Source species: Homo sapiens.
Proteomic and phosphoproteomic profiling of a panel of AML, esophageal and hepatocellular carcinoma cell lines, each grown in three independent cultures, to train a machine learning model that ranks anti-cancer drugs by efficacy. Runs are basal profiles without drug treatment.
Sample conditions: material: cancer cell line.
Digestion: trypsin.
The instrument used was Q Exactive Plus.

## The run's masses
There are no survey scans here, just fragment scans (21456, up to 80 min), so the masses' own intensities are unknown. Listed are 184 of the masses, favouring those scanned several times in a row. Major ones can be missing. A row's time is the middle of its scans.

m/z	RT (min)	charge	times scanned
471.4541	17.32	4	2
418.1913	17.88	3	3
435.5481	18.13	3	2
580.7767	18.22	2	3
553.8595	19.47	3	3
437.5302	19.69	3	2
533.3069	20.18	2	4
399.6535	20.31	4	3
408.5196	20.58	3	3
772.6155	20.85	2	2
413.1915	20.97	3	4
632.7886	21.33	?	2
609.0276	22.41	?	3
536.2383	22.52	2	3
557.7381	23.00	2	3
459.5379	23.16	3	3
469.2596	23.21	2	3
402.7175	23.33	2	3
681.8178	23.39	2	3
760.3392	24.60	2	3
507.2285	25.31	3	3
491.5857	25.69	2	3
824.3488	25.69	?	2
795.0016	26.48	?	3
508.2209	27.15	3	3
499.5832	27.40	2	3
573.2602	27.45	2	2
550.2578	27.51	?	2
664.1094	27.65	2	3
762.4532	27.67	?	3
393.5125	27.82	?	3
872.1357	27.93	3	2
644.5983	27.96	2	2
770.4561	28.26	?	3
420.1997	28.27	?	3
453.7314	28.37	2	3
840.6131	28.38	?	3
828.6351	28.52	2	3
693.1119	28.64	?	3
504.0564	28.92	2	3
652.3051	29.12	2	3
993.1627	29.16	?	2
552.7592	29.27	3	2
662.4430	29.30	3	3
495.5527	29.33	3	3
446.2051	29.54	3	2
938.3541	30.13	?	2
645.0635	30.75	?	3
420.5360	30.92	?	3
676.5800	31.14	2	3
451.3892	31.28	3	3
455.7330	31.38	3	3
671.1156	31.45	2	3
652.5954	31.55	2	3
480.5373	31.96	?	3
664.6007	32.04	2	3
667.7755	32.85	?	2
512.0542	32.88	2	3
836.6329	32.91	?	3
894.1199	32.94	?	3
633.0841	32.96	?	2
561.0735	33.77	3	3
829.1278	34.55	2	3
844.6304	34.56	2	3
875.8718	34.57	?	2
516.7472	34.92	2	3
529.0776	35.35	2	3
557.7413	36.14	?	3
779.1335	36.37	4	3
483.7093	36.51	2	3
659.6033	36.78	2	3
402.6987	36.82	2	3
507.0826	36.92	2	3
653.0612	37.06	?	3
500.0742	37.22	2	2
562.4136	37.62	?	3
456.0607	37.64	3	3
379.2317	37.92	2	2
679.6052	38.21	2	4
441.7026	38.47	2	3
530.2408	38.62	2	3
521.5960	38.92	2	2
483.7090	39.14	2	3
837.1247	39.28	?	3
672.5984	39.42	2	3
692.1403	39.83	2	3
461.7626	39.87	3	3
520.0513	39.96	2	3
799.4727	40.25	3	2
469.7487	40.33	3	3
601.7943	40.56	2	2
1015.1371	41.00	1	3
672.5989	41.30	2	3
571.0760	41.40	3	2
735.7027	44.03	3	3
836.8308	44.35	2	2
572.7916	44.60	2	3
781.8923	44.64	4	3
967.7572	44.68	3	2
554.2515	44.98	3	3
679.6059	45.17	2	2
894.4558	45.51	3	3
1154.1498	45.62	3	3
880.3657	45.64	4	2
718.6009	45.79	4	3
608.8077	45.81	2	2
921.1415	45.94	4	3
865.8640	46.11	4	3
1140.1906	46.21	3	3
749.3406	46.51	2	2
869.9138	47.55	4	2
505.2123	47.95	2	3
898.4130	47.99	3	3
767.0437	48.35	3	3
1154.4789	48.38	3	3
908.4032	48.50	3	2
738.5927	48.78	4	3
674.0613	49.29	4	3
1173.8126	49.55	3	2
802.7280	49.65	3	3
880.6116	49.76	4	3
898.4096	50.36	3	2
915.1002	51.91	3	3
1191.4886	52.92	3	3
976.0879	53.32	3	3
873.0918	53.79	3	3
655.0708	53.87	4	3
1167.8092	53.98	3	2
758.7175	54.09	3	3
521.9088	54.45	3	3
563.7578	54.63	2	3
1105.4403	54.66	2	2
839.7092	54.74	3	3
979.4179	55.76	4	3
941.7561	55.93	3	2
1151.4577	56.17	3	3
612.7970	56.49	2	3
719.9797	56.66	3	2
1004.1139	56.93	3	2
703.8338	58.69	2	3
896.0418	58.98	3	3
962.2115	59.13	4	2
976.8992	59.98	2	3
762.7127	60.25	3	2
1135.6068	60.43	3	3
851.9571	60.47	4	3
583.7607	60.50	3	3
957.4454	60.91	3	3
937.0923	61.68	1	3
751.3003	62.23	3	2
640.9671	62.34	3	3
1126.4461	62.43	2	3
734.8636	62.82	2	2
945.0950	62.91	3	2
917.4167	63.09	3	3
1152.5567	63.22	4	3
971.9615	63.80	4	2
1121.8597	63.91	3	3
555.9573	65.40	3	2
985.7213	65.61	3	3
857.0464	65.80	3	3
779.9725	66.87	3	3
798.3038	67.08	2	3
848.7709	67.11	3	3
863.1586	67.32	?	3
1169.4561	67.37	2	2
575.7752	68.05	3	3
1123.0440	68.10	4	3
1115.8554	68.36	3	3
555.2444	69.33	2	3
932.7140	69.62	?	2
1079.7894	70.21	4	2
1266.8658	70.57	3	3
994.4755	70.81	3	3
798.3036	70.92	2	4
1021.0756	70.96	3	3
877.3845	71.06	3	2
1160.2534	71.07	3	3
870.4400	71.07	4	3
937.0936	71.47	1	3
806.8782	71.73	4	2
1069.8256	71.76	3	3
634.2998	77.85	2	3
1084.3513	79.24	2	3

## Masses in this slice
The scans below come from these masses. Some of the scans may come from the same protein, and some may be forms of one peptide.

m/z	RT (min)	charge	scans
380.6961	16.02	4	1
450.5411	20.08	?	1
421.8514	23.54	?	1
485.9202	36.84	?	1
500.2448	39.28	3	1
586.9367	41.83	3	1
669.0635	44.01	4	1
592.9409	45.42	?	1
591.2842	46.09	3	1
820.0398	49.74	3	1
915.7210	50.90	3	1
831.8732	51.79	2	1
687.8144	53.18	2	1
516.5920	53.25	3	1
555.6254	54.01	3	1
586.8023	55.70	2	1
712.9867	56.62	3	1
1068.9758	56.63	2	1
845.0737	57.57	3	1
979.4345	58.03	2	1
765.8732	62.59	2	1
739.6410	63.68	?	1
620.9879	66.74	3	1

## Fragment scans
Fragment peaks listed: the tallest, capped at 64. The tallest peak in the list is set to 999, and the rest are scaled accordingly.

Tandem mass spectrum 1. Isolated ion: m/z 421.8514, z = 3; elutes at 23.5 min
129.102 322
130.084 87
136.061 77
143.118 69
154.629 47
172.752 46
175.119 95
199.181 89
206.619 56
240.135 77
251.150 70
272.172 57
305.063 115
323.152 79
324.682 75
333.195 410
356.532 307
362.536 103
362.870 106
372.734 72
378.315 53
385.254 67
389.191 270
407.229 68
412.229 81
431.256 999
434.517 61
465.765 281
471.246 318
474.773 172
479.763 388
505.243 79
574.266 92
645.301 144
Fragment matches: 175.119 = y1; 272.172 = y2; 385.254 = y3; 389.191 = precursor-H3PO4+++
Ranked matches:
1) KYDY[+79.9663]DNLPR (leaning)
2) KY[+79.9663]DYDNLPR (doubtful)
Localization is not certain.

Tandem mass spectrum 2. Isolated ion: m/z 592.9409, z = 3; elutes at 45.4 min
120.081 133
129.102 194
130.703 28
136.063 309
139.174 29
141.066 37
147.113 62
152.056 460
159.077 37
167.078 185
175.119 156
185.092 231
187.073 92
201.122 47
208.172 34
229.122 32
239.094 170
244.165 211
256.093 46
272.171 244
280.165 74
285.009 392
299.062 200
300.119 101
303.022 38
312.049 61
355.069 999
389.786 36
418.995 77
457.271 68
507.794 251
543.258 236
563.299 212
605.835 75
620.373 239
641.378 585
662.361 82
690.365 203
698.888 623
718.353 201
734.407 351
Fragment matches: 147.113 = y1; 244.165 = y2; 718.353 = y6; 185.092 = b2; 300.119 = b3; 129.102 = y1-H2O; 620.373 = y6-H3PO4; 457.271 = y8-H3PO4++; 507.794 = y9-H3PO4++; 690.365 = y12-H3PO4++
Ranked matches:
1) [+42.0106]-AADVS[+79.9663]VTHRPPLS[+79.9663]PK (confident)

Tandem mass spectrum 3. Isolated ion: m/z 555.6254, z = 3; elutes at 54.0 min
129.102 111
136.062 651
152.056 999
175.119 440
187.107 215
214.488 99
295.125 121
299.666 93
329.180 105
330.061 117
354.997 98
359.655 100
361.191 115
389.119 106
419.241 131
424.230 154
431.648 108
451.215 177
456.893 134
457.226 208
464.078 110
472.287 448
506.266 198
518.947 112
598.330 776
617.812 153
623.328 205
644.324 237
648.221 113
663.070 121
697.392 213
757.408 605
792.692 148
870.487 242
Fragment matches: 175.119 = y1; 472.287 = y4; 644.324 = b6; 757.408 = b7; 870.487 = b8; 598.330 = y6-H3PO4; 299.666 = y6-H3PO4++; 697.392 = y7-H3PO4
Ranked matches:
1) KGEISELLVGS[+79.9663]PSIR (fairly confident)

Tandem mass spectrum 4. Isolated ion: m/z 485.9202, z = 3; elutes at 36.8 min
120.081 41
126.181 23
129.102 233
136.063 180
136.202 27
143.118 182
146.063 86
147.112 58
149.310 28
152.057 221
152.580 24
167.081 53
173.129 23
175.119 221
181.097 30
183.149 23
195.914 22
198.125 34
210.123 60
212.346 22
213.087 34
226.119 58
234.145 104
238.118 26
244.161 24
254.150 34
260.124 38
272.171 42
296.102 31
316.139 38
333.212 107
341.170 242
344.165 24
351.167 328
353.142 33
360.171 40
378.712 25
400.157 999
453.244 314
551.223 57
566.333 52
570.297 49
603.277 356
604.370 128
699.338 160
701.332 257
Fragment matches: 147.112 = y1; 234.145 = y2; 333.212 = y3; 604.370 = y6; 296.102 = b2; 551.223 = b5; 129.102 = y1-H2O; 198.125 = b2-H3PO4; 453.244 = b5-H3PO4; 566.333 = b6-H3PO4
Ranked matches:
1) KS[+79.9663]PSAISTGTLVSK (fairly confident)

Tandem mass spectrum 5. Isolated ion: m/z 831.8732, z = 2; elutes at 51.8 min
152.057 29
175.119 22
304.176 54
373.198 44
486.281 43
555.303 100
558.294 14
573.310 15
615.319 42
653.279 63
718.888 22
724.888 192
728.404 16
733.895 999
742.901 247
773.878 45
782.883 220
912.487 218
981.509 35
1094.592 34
Fragment matches: 175.119 = y1; 558.294 = y5; 615.319 = y6; 728.404 = y7; 912.487 = y9; 304.176 = b2; 981.509 = y10-H3PO4; 1094.592 = y11-H3PO4; 373.198 = b3-H3PO4; 486.281 = b4-H3PO4; 653.279 = b5-H3PO4; 782.883 = precursor-H3PO4++
Ranked matches:
1) RFS[+79.9663]LS[+79.9663]PSLGPQASR (confident)

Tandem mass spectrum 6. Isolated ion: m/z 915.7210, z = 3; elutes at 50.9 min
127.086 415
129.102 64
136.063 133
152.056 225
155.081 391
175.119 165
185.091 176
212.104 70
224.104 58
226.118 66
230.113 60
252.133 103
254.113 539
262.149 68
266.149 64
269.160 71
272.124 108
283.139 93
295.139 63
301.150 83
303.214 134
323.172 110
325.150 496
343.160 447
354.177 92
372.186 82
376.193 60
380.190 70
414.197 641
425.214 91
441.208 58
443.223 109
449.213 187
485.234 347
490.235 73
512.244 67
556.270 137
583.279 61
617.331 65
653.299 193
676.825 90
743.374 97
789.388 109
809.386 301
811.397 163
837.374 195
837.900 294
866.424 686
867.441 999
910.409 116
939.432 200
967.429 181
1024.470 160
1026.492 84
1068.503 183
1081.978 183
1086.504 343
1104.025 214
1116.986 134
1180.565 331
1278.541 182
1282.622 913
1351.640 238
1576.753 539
Fragment matches: 175.119 = y1; 303.214 = y2; 617.331 = y6; 1278.541 = y13; 185.091 = b2; 272.124 = b3; 343.160 = b4; 414.197 = b5; 485.234 = b6; 556.270 = b7; 743.374 = y8-H3PO4; 1026.492 = y11-H3PO4; 1180.565 = y13-H3PO4; 967.429 = y22-H3PO4++; 1081.978 = y25-H3PO4++; 254.113 = b3-H2O; 325.150 = b4-H2O; 212.104 = int(GPG); 230.113 = int(ASA); 252.133 = int(PGP); 301.150 = int(ASAA); 372.186 = int(GGEK)
Ranked matches:
1) [+42.0106]-AASAAAASAAAASAASGS[+79.9663]PGPGEGS[+79.9663]AGGEKR (leaning)
2) [+42.0106]-AASAAAASAAAASAAS[+79.9663]GSPGPGEGS[+79.9663]AGGEKR (doubtful)
3) [+42.0106]-AASAAAASAAAAS[+79.9663]AASGSPGPGEGS[+79.9663]AGGEKR (doubtful)
Localization is not certain.

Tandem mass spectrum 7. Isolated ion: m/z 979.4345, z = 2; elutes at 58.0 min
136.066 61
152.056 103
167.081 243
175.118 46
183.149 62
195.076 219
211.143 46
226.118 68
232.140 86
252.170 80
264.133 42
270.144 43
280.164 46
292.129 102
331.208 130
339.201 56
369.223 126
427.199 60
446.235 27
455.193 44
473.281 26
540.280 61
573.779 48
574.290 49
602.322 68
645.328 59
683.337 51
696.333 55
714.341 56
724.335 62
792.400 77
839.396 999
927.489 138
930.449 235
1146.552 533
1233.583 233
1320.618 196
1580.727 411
Fragment matches: 175.118 = y1; 232.140 = y2; 331.208 = y3; 446.235 = y4; 574.290 = y5; 645.328 = y6; 792.400 = y7; 1146.552 = y10; 573.779 = y10++; 1233.583 = y11; 1320.618 = y12; 1580.727 = y14; 839.396 = y15++; 280.164 = b3-H3PO4; 540.280 = b5-H3PO4; 714.341 = b7-H3PO4; 930.449 = precursor-H3PO4++; 226.118 = int(PQ)
Ranked matches:
1) LS[+79.9663]PPYSSPQEFAQDVGR (confident)

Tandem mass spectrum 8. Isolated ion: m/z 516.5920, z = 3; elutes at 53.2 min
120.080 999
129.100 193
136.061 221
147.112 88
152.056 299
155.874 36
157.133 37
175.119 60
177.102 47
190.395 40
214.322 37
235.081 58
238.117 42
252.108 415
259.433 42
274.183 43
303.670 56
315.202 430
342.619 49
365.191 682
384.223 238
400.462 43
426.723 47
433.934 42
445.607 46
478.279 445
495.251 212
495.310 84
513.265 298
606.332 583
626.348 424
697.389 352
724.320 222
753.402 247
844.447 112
Fragment matches: 147.112 = y1; 315.202 = y3; 724.320 = y6; 252.108 = b2; 365.191 = b3; 478.279 = b4; 606.332 = b5; 303.670 = b5++; 753.402 = b6; 129.100 = y1-H2O; 384.223 = y4-H3PO4; 513.265 = y5-H3PO4; 626.348 = y6-H3PO4; 697.389 = y7-H3PO4; 844.447 = y8-H3PO4; 235.081 = b2-NH3; 120.080 = Imm-F
Ranked matches:
1) NHLLQFALES[+79.9663]PAK (confident)

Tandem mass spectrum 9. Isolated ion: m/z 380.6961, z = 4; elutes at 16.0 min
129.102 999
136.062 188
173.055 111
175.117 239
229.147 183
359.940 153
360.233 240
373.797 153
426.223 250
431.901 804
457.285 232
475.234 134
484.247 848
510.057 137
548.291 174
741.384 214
Fragment matches: 175.117 = y1; 360.233 = y3; 457.285 = y4; 229.147 = y4++; 484.247 = y9-H3PO4++; 548.291 = y10-H3PO4++
Ranked matches:
1) KPTKPESQS[+79.9663]PGKR (leaning)
2) KPTKPES[+79.9663]QSPGKR (doubtful)
Localization is not certain.

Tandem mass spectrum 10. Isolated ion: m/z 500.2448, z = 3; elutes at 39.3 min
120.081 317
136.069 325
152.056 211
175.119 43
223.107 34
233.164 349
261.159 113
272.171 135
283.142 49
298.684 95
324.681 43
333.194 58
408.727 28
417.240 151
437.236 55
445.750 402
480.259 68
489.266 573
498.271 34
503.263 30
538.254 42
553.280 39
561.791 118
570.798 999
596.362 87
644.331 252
Fragment matches: 175.119 = y1; 272.171 = y2; 596.362 = y5; 298.684 = y5++; 538.254 = y10++; 261.159 = b2; 333.194 = y6-H3PO4++; 417.240 = y8-H3PO4++; 445.750 = y9-H3PO4++; 489.266 = y10-H3PO4++; 570.798 = y11-H3PO4++; 644.331 = y12-H3PO4++; 233.164 = a2; 120.081 = Imm-F
Ranked matches:
1) IFYSGPAS[+79.9663]PARPR (confident)

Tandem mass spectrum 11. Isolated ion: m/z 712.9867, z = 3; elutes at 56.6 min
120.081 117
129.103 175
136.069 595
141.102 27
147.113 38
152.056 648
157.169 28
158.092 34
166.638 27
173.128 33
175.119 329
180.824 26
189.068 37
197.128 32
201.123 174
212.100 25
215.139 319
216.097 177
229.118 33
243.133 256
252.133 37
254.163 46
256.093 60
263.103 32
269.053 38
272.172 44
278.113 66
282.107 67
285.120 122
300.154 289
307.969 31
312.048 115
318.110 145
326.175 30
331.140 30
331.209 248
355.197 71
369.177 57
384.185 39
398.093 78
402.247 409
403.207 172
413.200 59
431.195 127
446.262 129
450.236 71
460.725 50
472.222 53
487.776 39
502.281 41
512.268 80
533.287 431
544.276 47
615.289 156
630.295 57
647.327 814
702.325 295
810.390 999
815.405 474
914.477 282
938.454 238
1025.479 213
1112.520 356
Fragment matches: 175.119 = y1; 331.209 = y3; 402.247 = y4; 533.287 = y5; 647.327 = y6; 810.390 = y7; 938.454 = y8; 1025.479 = y9; 1112.520 = y10; 243.133 = b2; 300.154 = b3; 431.195 = b4; 544.276 = b5; 158.092 = y1-NH3; 630.295 = y6-NH3; 215.139 = a2; 173.128 = int(LS-CO); 189.068 = int(GM); 201.123 = int(LS); 216.097 = int(SQ); 278.113 = int(YN); 318.110 = int(EGM)
Ranked matches:
1) LEGMLSQS[+79.9663]VSSQYNMAGVR (tentative)
2) LEGMLS[+79.9663]QSVSSQYNMAGVR (tentative)
Localization is not certain.

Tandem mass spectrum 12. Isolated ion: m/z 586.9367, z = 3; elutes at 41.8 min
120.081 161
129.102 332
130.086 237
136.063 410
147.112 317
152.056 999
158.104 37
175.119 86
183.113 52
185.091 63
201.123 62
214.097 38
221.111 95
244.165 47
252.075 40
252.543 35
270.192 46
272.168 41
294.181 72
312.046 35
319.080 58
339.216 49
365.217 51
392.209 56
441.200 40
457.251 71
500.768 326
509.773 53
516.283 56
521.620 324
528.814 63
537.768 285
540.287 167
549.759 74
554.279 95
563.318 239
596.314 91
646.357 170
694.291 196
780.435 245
Fragment matches: 147.112 = y1; 294.181 = y2; 365.217 = y3; 183.113 = y3++; 563.318 = y5; 441.200 = y7++; 270.192 = b2; 694.291 = b5; 129.102 = y1-H2O; 130.086 = y1-NH3; 646.357 = y6-H3PO4; 392.209 = y7-H3PO4++; 339.216 = b3-H3PO4; 596.314 = b5-H3PO4; 780.435 = b7-H3PO4; 549.759 = b9-H3PO4++; 554.279 = precursor-H3PO4+++; 120.081 = Imm-F
Ranked matches:
1) RLS[+79.9663]EQLAHT[+79.9663]PTAFK (confident)

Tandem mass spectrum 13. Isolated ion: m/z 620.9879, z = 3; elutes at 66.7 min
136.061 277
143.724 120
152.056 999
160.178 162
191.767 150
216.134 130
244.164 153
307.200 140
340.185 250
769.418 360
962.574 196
Fragment matches: 244.164 = y2; 769.418 = y6; 216.134 = b2; 340.185 = int(ELP)
Ranked matches:
1) KSGSELPS[+79.9663]ILPEIWPK (doubtful)
2) KSGS[+79.9663]ELPSILPEIWPK (doubtful)
3) KS[+79.9663]GSELPSILPEIWPK (doubtful)
Localization is not certain.

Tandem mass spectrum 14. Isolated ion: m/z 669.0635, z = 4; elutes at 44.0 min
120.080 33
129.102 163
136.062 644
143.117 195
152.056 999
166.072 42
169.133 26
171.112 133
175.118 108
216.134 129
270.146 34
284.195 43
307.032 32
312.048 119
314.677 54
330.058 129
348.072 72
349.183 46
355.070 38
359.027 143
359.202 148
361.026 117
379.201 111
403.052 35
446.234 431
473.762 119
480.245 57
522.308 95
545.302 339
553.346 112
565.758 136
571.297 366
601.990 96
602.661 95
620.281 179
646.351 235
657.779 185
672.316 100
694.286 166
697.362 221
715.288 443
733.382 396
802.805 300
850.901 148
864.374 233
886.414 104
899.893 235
Fragment matches: 175.118 = y1; 359.202 = y3; 446.234 = y4; 545.302 = y5; 646.351 = y6; 733.382 = y7; 216.134 = b2; 694.286 = b12++; 864.374 = b16++; 899.893 = b17++; 314.677 = y6-H2O++; 850.901 = b17-H3PO4++; 886.414 = b18-H3PO4++; 120.080 = Imm-F
Ranked matches:
1) SKSFDYGNLS[+79.9663]HAPVSGAAASTVSPSR (doubtful)
2) SKS[+79.9663]FDYGNLSHAPVSGAAASTVSPSR (doubtful)
3) SKSFDY[+79.9663]GNLSHAPVSGAAASTVSPSR (doubtful)
Localization is not certain.

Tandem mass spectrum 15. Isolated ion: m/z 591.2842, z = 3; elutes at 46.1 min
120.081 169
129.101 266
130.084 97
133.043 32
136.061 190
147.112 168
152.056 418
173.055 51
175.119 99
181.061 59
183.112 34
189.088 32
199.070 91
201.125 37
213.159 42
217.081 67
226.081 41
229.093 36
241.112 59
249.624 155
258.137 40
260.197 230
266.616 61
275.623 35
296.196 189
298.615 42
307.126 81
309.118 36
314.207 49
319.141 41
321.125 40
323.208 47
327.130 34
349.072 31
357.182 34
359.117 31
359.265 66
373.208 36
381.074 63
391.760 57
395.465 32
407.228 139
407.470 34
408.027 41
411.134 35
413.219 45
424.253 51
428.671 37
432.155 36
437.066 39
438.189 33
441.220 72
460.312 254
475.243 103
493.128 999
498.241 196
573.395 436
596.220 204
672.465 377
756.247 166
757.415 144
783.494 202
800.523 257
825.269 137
Fragment matches: 147.112 = y1; 260.197 = y2; 359.265 = y3; 460.312 = y4; 573.395 = y5; 672.465 = y6; 800.523 = y7; 411.134 = b3; 596.220 = b5; 298.615 = b5++; 756.247 = b6; 129.101 = y1-H2O; 130.084 = y1-NH3; 783.494 = y7-NH3; 391.760 = y7-H2O++; 441.220 = b4-H3PO4; 498.241 = b5-H3PO4; 249.624 = b5-H3PO4++; 825.269 = b7-H2O; 183.112 = int(TV-H2O); 189.088 = int(SE-CO); 199.070 = int(SE-H2O); 201.125 = int(TV); 213.159 = int(VL); 217.081 = int(SE); 296.196 = int(VLT-H2O); 314.207 = int(VLT); 133.043 = Imm-C(cam)
Ranked matches:
1) SRS[+79.9663]QGC[+57.0215]SEQVLTVLK (leaning)
2) S[+79.9663]RSQGC[+57.0215]SEQVLTVLK (doubtful)
Localization is not certain.

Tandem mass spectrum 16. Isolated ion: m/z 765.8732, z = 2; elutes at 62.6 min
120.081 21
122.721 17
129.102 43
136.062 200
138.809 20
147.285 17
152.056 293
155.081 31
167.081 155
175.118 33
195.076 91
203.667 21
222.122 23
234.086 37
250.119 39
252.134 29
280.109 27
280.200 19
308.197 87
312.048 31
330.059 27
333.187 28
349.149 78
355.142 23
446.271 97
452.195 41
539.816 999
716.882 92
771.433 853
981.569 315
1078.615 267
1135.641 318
Fragment matches: 175.118 = y1; 333.187 = y3; 446.271 = y4; 771.433 = y7; 981.569 = y9; 1078.615 = y10; 539.816 = y10++; 1135.641 = y11; 355.142 = b4-H3PO4; 452.195 = b5-H3PO4; 716.882 = precursor-H3PO4++; 155.081 = int(PG); 252.134 = int(PGP); 308.197 = int(PPI)
Ranked matches:
1) MS[+79.9663]PGPPIPLDIASR (confident)

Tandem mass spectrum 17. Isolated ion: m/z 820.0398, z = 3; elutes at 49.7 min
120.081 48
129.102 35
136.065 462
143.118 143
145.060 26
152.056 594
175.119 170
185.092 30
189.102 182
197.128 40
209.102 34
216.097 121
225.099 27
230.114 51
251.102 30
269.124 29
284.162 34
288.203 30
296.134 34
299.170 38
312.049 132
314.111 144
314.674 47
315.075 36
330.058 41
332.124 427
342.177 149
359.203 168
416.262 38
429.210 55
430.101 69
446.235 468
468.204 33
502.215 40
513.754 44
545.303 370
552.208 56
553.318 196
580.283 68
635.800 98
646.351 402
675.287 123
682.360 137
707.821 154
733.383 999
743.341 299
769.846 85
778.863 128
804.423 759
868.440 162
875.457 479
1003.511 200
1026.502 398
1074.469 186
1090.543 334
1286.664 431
Fragment matches: 175.119 = y1; 359.203 = y3; 446.235 = y4; 545.303 = y5; 646.351 = y6; 733.383 = y7; 804.423 = y8; 875.457 = y9; 1003.511 = y11; 1090.543 = y12; 1286.664 = y14; 315.075 = b2; 430.101 = b3; 342.177 = y3-NH3; 429.210 = y4-NH3; 314.674 = y6-H2O++; 332.124 = b3-H3PO4; 552.208 = b5-H3PO4; 502.215 = b9-H3PO4++; 1074.469 = b10-H3PO4; 635.800 = b12-H3PO4++; 707.821 = b14-H3PO4++; 743.341 = b15-H3PO4++; 778.863 = b16-H3PO4++; 145.060 = int(SG); 185.092 = int(SP); 197.128 = int(PV); 209.102 = int(HA); 216.097 = int(SGA); 225.099 = int(SH); 230.114 = int(AAS); 284.162 = int(PVS); 296.134 = int(SHA); 120.081 = Imm-F
Ranked matches:
1) S[+79.9663]FDYGNLSHAPVSGAAASTVSPSR (confident)

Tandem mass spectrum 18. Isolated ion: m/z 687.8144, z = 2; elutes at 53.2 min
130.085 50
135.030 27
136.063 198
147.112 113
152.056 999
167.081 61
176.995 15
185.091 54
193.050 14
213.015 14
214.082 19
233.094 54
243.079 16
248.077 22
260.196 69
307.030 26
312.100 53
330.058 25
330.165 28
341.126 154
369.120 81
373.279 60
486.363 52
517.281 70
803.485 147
Fragment matches: 147.112 = y1; 260.196 = y2; 373.279 = y3; 486.363 = y4; 803.485 = y7; 130.085 = y1-NH3; 243.079 = b2-H2O; 233.094 = a2; 330.165 = int(SEL)
Ranked matches:
1) EMS[+79.9663]GSTSELLIK (tentative)
2) EMSGS[+79.9663]TSELLIK (doubtful)
Localization is not certain.

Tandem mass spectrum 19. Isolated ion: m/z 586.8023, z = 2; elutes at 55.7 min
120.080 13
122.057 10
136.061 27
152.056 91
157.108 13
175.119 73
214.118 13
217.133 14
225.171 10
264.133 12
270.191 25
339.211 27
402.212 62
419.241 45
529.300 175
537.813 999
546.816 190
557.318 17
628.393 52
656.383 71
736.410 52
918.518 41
Fragment matches: 175.119 = y1; 419.241 = y3; 736.410 = y6; 270.191 = b2; 157.108 = y1-H2O; 402.212 = y3-NH3; 918.518 = y8-H3PO4; 339.211 = b3-H3PO4; 557.318 = b5-H3PO4; 656.383 = b6-H3PO4; 537.813 = precursor-H3PO4++; 120.080 = Imm-F
Ranked matches:
1) RLS[+79.9663]FAVPFR (confident)

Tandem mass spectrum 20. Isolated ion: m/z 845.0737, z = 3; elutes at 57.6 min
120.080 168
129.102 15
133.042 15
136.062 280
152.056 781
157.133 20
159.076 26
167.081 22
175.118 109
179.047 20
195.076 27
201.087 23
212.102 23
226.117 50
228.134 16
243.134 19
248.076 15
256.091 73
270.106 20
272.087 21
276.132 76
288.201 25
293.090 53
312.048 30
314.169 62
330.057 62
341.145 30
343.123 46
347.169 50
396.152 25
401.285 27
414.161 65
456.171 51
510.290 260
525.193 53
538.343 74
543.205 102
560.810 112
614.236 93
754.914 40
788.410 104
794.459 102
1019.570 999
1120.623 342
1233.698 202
Fragment matches: 175.118 = y1; 288.201 = y2; 401.285 = y3; 538.343 = y4; 794.459 = y6; 1019.570 = y8; 510.290 = y8++; 1120.623 = y9; 560.810 = y9++; 1233.698 = y10; 754.914 = y12++; 159.076 = b2; 256.091 = b3-H2O; 343.123 = b4-H3PO4; 414.161 = b5-H3PO4; 543.205 = b6-H3PO4; 614.236 = b7-H3PO4; 201.087 = int(AE); 226.117 = int(PQ); 243.134 = int(IE); 276.132 = int(FQ); 314.169 = int(EAI); 347.169 = int(AFQ); 120.080 = Imm-F
Ranked matches:
1) ASDS[+79.9663]AEAIEAFQLTPQQQHLIR (fairly confident)
2) AS[+79.9663]DSAEAIEAFQLTPQQQHLIR (doubtful)
Localization is not certain.

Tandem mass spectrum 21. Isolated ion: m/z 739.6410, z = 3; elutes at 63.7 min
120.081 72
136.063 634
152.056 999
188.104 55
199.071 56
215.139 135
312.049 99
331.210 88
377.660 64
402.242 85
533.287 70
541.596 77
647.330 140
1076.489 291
Fragment matches: 331.210 = y3; 402.242 = y4; 533.287 = y5; 647.330 = y6; 215.139 = a2
Ranked matches:
1) LEGMLSQSVS[+79.9663]S[+79.9663]QYNMAGVR (doubtful)
2) LEGMLSQS[+79.9663]VSS[+79.9663]QYNMAGVR (doubtful)
3) LEGMLSQS[+79.9663]VS[+79.9663]SQYNMAGVR (doubtful)
4) LEGMLS[+79.9663]QSVSS[+79.9663]QYNMAGVR (doubtful)
Localization is not certain.

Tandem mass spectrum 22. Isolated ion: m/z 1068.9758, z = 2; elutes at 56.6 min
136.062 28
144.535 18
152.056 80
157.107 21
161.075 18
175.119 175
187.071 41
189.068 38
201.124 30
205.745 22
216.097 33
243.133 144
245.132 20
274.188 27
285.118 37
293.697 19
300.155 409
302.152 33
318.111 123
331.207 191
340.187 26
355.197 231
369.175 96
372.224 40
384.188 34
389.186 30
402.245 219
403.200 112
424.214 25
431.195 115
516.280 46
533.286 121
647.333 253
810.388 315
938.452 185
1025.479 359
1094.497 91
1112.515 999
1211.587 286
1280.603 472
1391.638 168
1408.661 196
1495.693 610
Fragment matches: 175.119 = y1; 274.188 = y2; 331.207 = y3; 402.245 = y4; 533.286 = y5; 647.333 = y6; 810.388 = y7; 938.452 = y8; 1025.479 = y9; 1112.515 = y10; 1211.587 = y11; 243.133 = b2; 300.155 = b3; 431.195 = b4; 157.107 = y1-H2O; 1094.497 = y10-H2O; 1280.603 = y12-H3PO4; 1408.661 = y13-H3PO4; 1495.693 = y14-H3PO4; 403.200 = a4; 161.075 = int(GM-CO); 187.071 = int(EG); 189.068 = int(GM); 201.124 = int(LS); 216.097 = int(SQ); 245.132 = int(ML); 302.152 = int(GML); 318.111 = int(EGM); 389.186 = int(GMLS)
Ranked matches:
1) LEGMLSQS[+79.9663]VSSQYNMAGVR (confident)

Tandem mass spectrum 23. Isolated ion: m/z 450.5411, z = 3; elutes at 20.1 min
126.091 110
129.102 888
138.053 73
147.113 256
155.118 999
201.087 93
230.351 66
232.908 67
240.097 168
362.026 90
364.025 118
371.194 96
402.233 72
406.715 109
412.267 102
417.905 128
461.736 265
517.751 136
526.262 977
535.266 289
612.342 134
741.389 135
Fragment matches: 147.113 = y1; 412.267 = y3; 612.342 = y5; 741.389 = y6; 371.194 = y6++; 406.715 = y7++; 535.266 = y9++; 129.102 = y1-H2O; 461.736 = y8-H2O++; 526.262 = y9-H2O++; 201.087 = int(AE)
Ranked matches:
1) S[+79.9663]IEQAEEAHKK (confident)

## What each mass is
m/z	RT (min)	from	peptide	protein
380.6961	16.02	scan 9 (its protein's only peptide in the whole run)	KPTKPESQS[+79.9663]PGKR (site uncertain)	BCORL1 (rests on one peptide)
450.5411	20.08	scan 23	S[+79.9663]IEQAEEAHKK	HIVEP2
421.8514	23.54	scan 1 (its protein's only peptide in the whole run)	KYDY[+79.9663]DNLPR (site uncertain)	GALNT12 (rests on one peptide)
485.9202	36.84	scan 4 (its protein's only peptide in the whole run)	KS[+79.9663]PSAISTGTLVSK	ASH1L (rests on one peptide)
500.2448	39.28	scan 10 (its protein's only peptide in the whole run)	IFYSGPAS[+79.9663]PARPR	ATAD2 (rests on one peptide)
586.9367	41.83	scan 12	RLS[+79.9663]EQLAHT[+79.9663]PTAFK	PI4KB
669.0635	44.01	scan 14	SKSFDYGNLS[+79.9663]HAPVSGAAASTVSPSR (site uncertain)	HIVEP2
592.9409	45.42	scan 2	[+42.0106]-AADVS[+79.9663]VTHRPPLS[+79.9663]PK	RAVER1 (or a close relative)
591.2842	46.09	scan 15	SRS[+79.9663]QGC[+57.0215]SEQVLTVLK (site uncertain)	PRKDC
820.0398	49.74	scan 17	S[+79.9663]FDYGNLSHAPVSGAAASTVSPSR	HIVEP2
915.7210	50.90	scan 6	[+42.0106]-AASAAAASAAAASAASGS[+79.9663]PGPGEGS[+79.9663]AGGEKR (site uncertain)	TRIM28
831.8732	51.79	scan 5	RFS[+79.9663]LS[+79.9663]PSLGPQASR	FAM53C
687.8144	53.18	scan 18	EMS[+79.9663]GSTSELLIK (site uncertain)	RAD18
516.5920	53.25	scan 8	NHLLQFALES[+79.9663]PAK	RAD18
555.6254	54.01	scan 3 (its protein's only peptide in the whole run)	KGEISELLVGS[+79.9663]PSIR	BSDC1 (rests on one peptide)
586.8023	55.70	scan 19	RLS[+79.9663]FAVPFR	PRKDC
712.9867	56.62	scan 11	LEGMLSQS[+79.9663]VSSQYNMAGVR (site uncertain)	CLNS1A
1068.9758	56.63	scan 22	LEGMLSQS[+79.9663]VSSQYNMAGVR	CLNS1A
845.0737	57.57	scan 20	ASDS[+79.9663]AEAIEAFQLTPQQQHLIR (site uncertain)	UHRF2
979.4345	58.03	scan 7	LS[+79.9663]PPYSSPQEFAQDVGR	TRIM28
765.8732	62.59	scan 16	MS[+79.9663]PGPPIPLDIASR	HIVEP2
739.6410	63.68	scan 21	LEGMLSQSVS[+79.9663]S[+79.9663]QYNMAGVR (only a guess)	CLNS1A, if the peptide is right
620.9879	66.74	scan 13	KSGSELPS[+79.9663]ILPEIWPK (only a guess)	CDCA5, if the peptide is right

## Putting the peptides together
- Scans 6 and 7: 2 peptides of Transcription intermediary factor 1-beta (TRIM28, Q13263). These scans cover residues 2-32 and 751-767 of its 835 residues.
- Scans 8 and 18: 2 peptides of E3 ubiquitin-protein ligase RAD18 (RAD18, Q9NS91). These scans cover residues 90-102 and 140-151 of its 495 residues.
- Scans 14, 16, 17 and 23: 4 peptides of Transcription factor HIVEP2 (HIVEP2, P31629). These scans cover residues 169-179, 295-308 and 1048-1073 of its 2446 residues.
- Scans 15 and 19: 2 peptides of DNA-dependent protein kinase catalytic subunit (PRKDC, P78527). These scans cover residues 891-899 and 3288-3302 of its 4128 residues.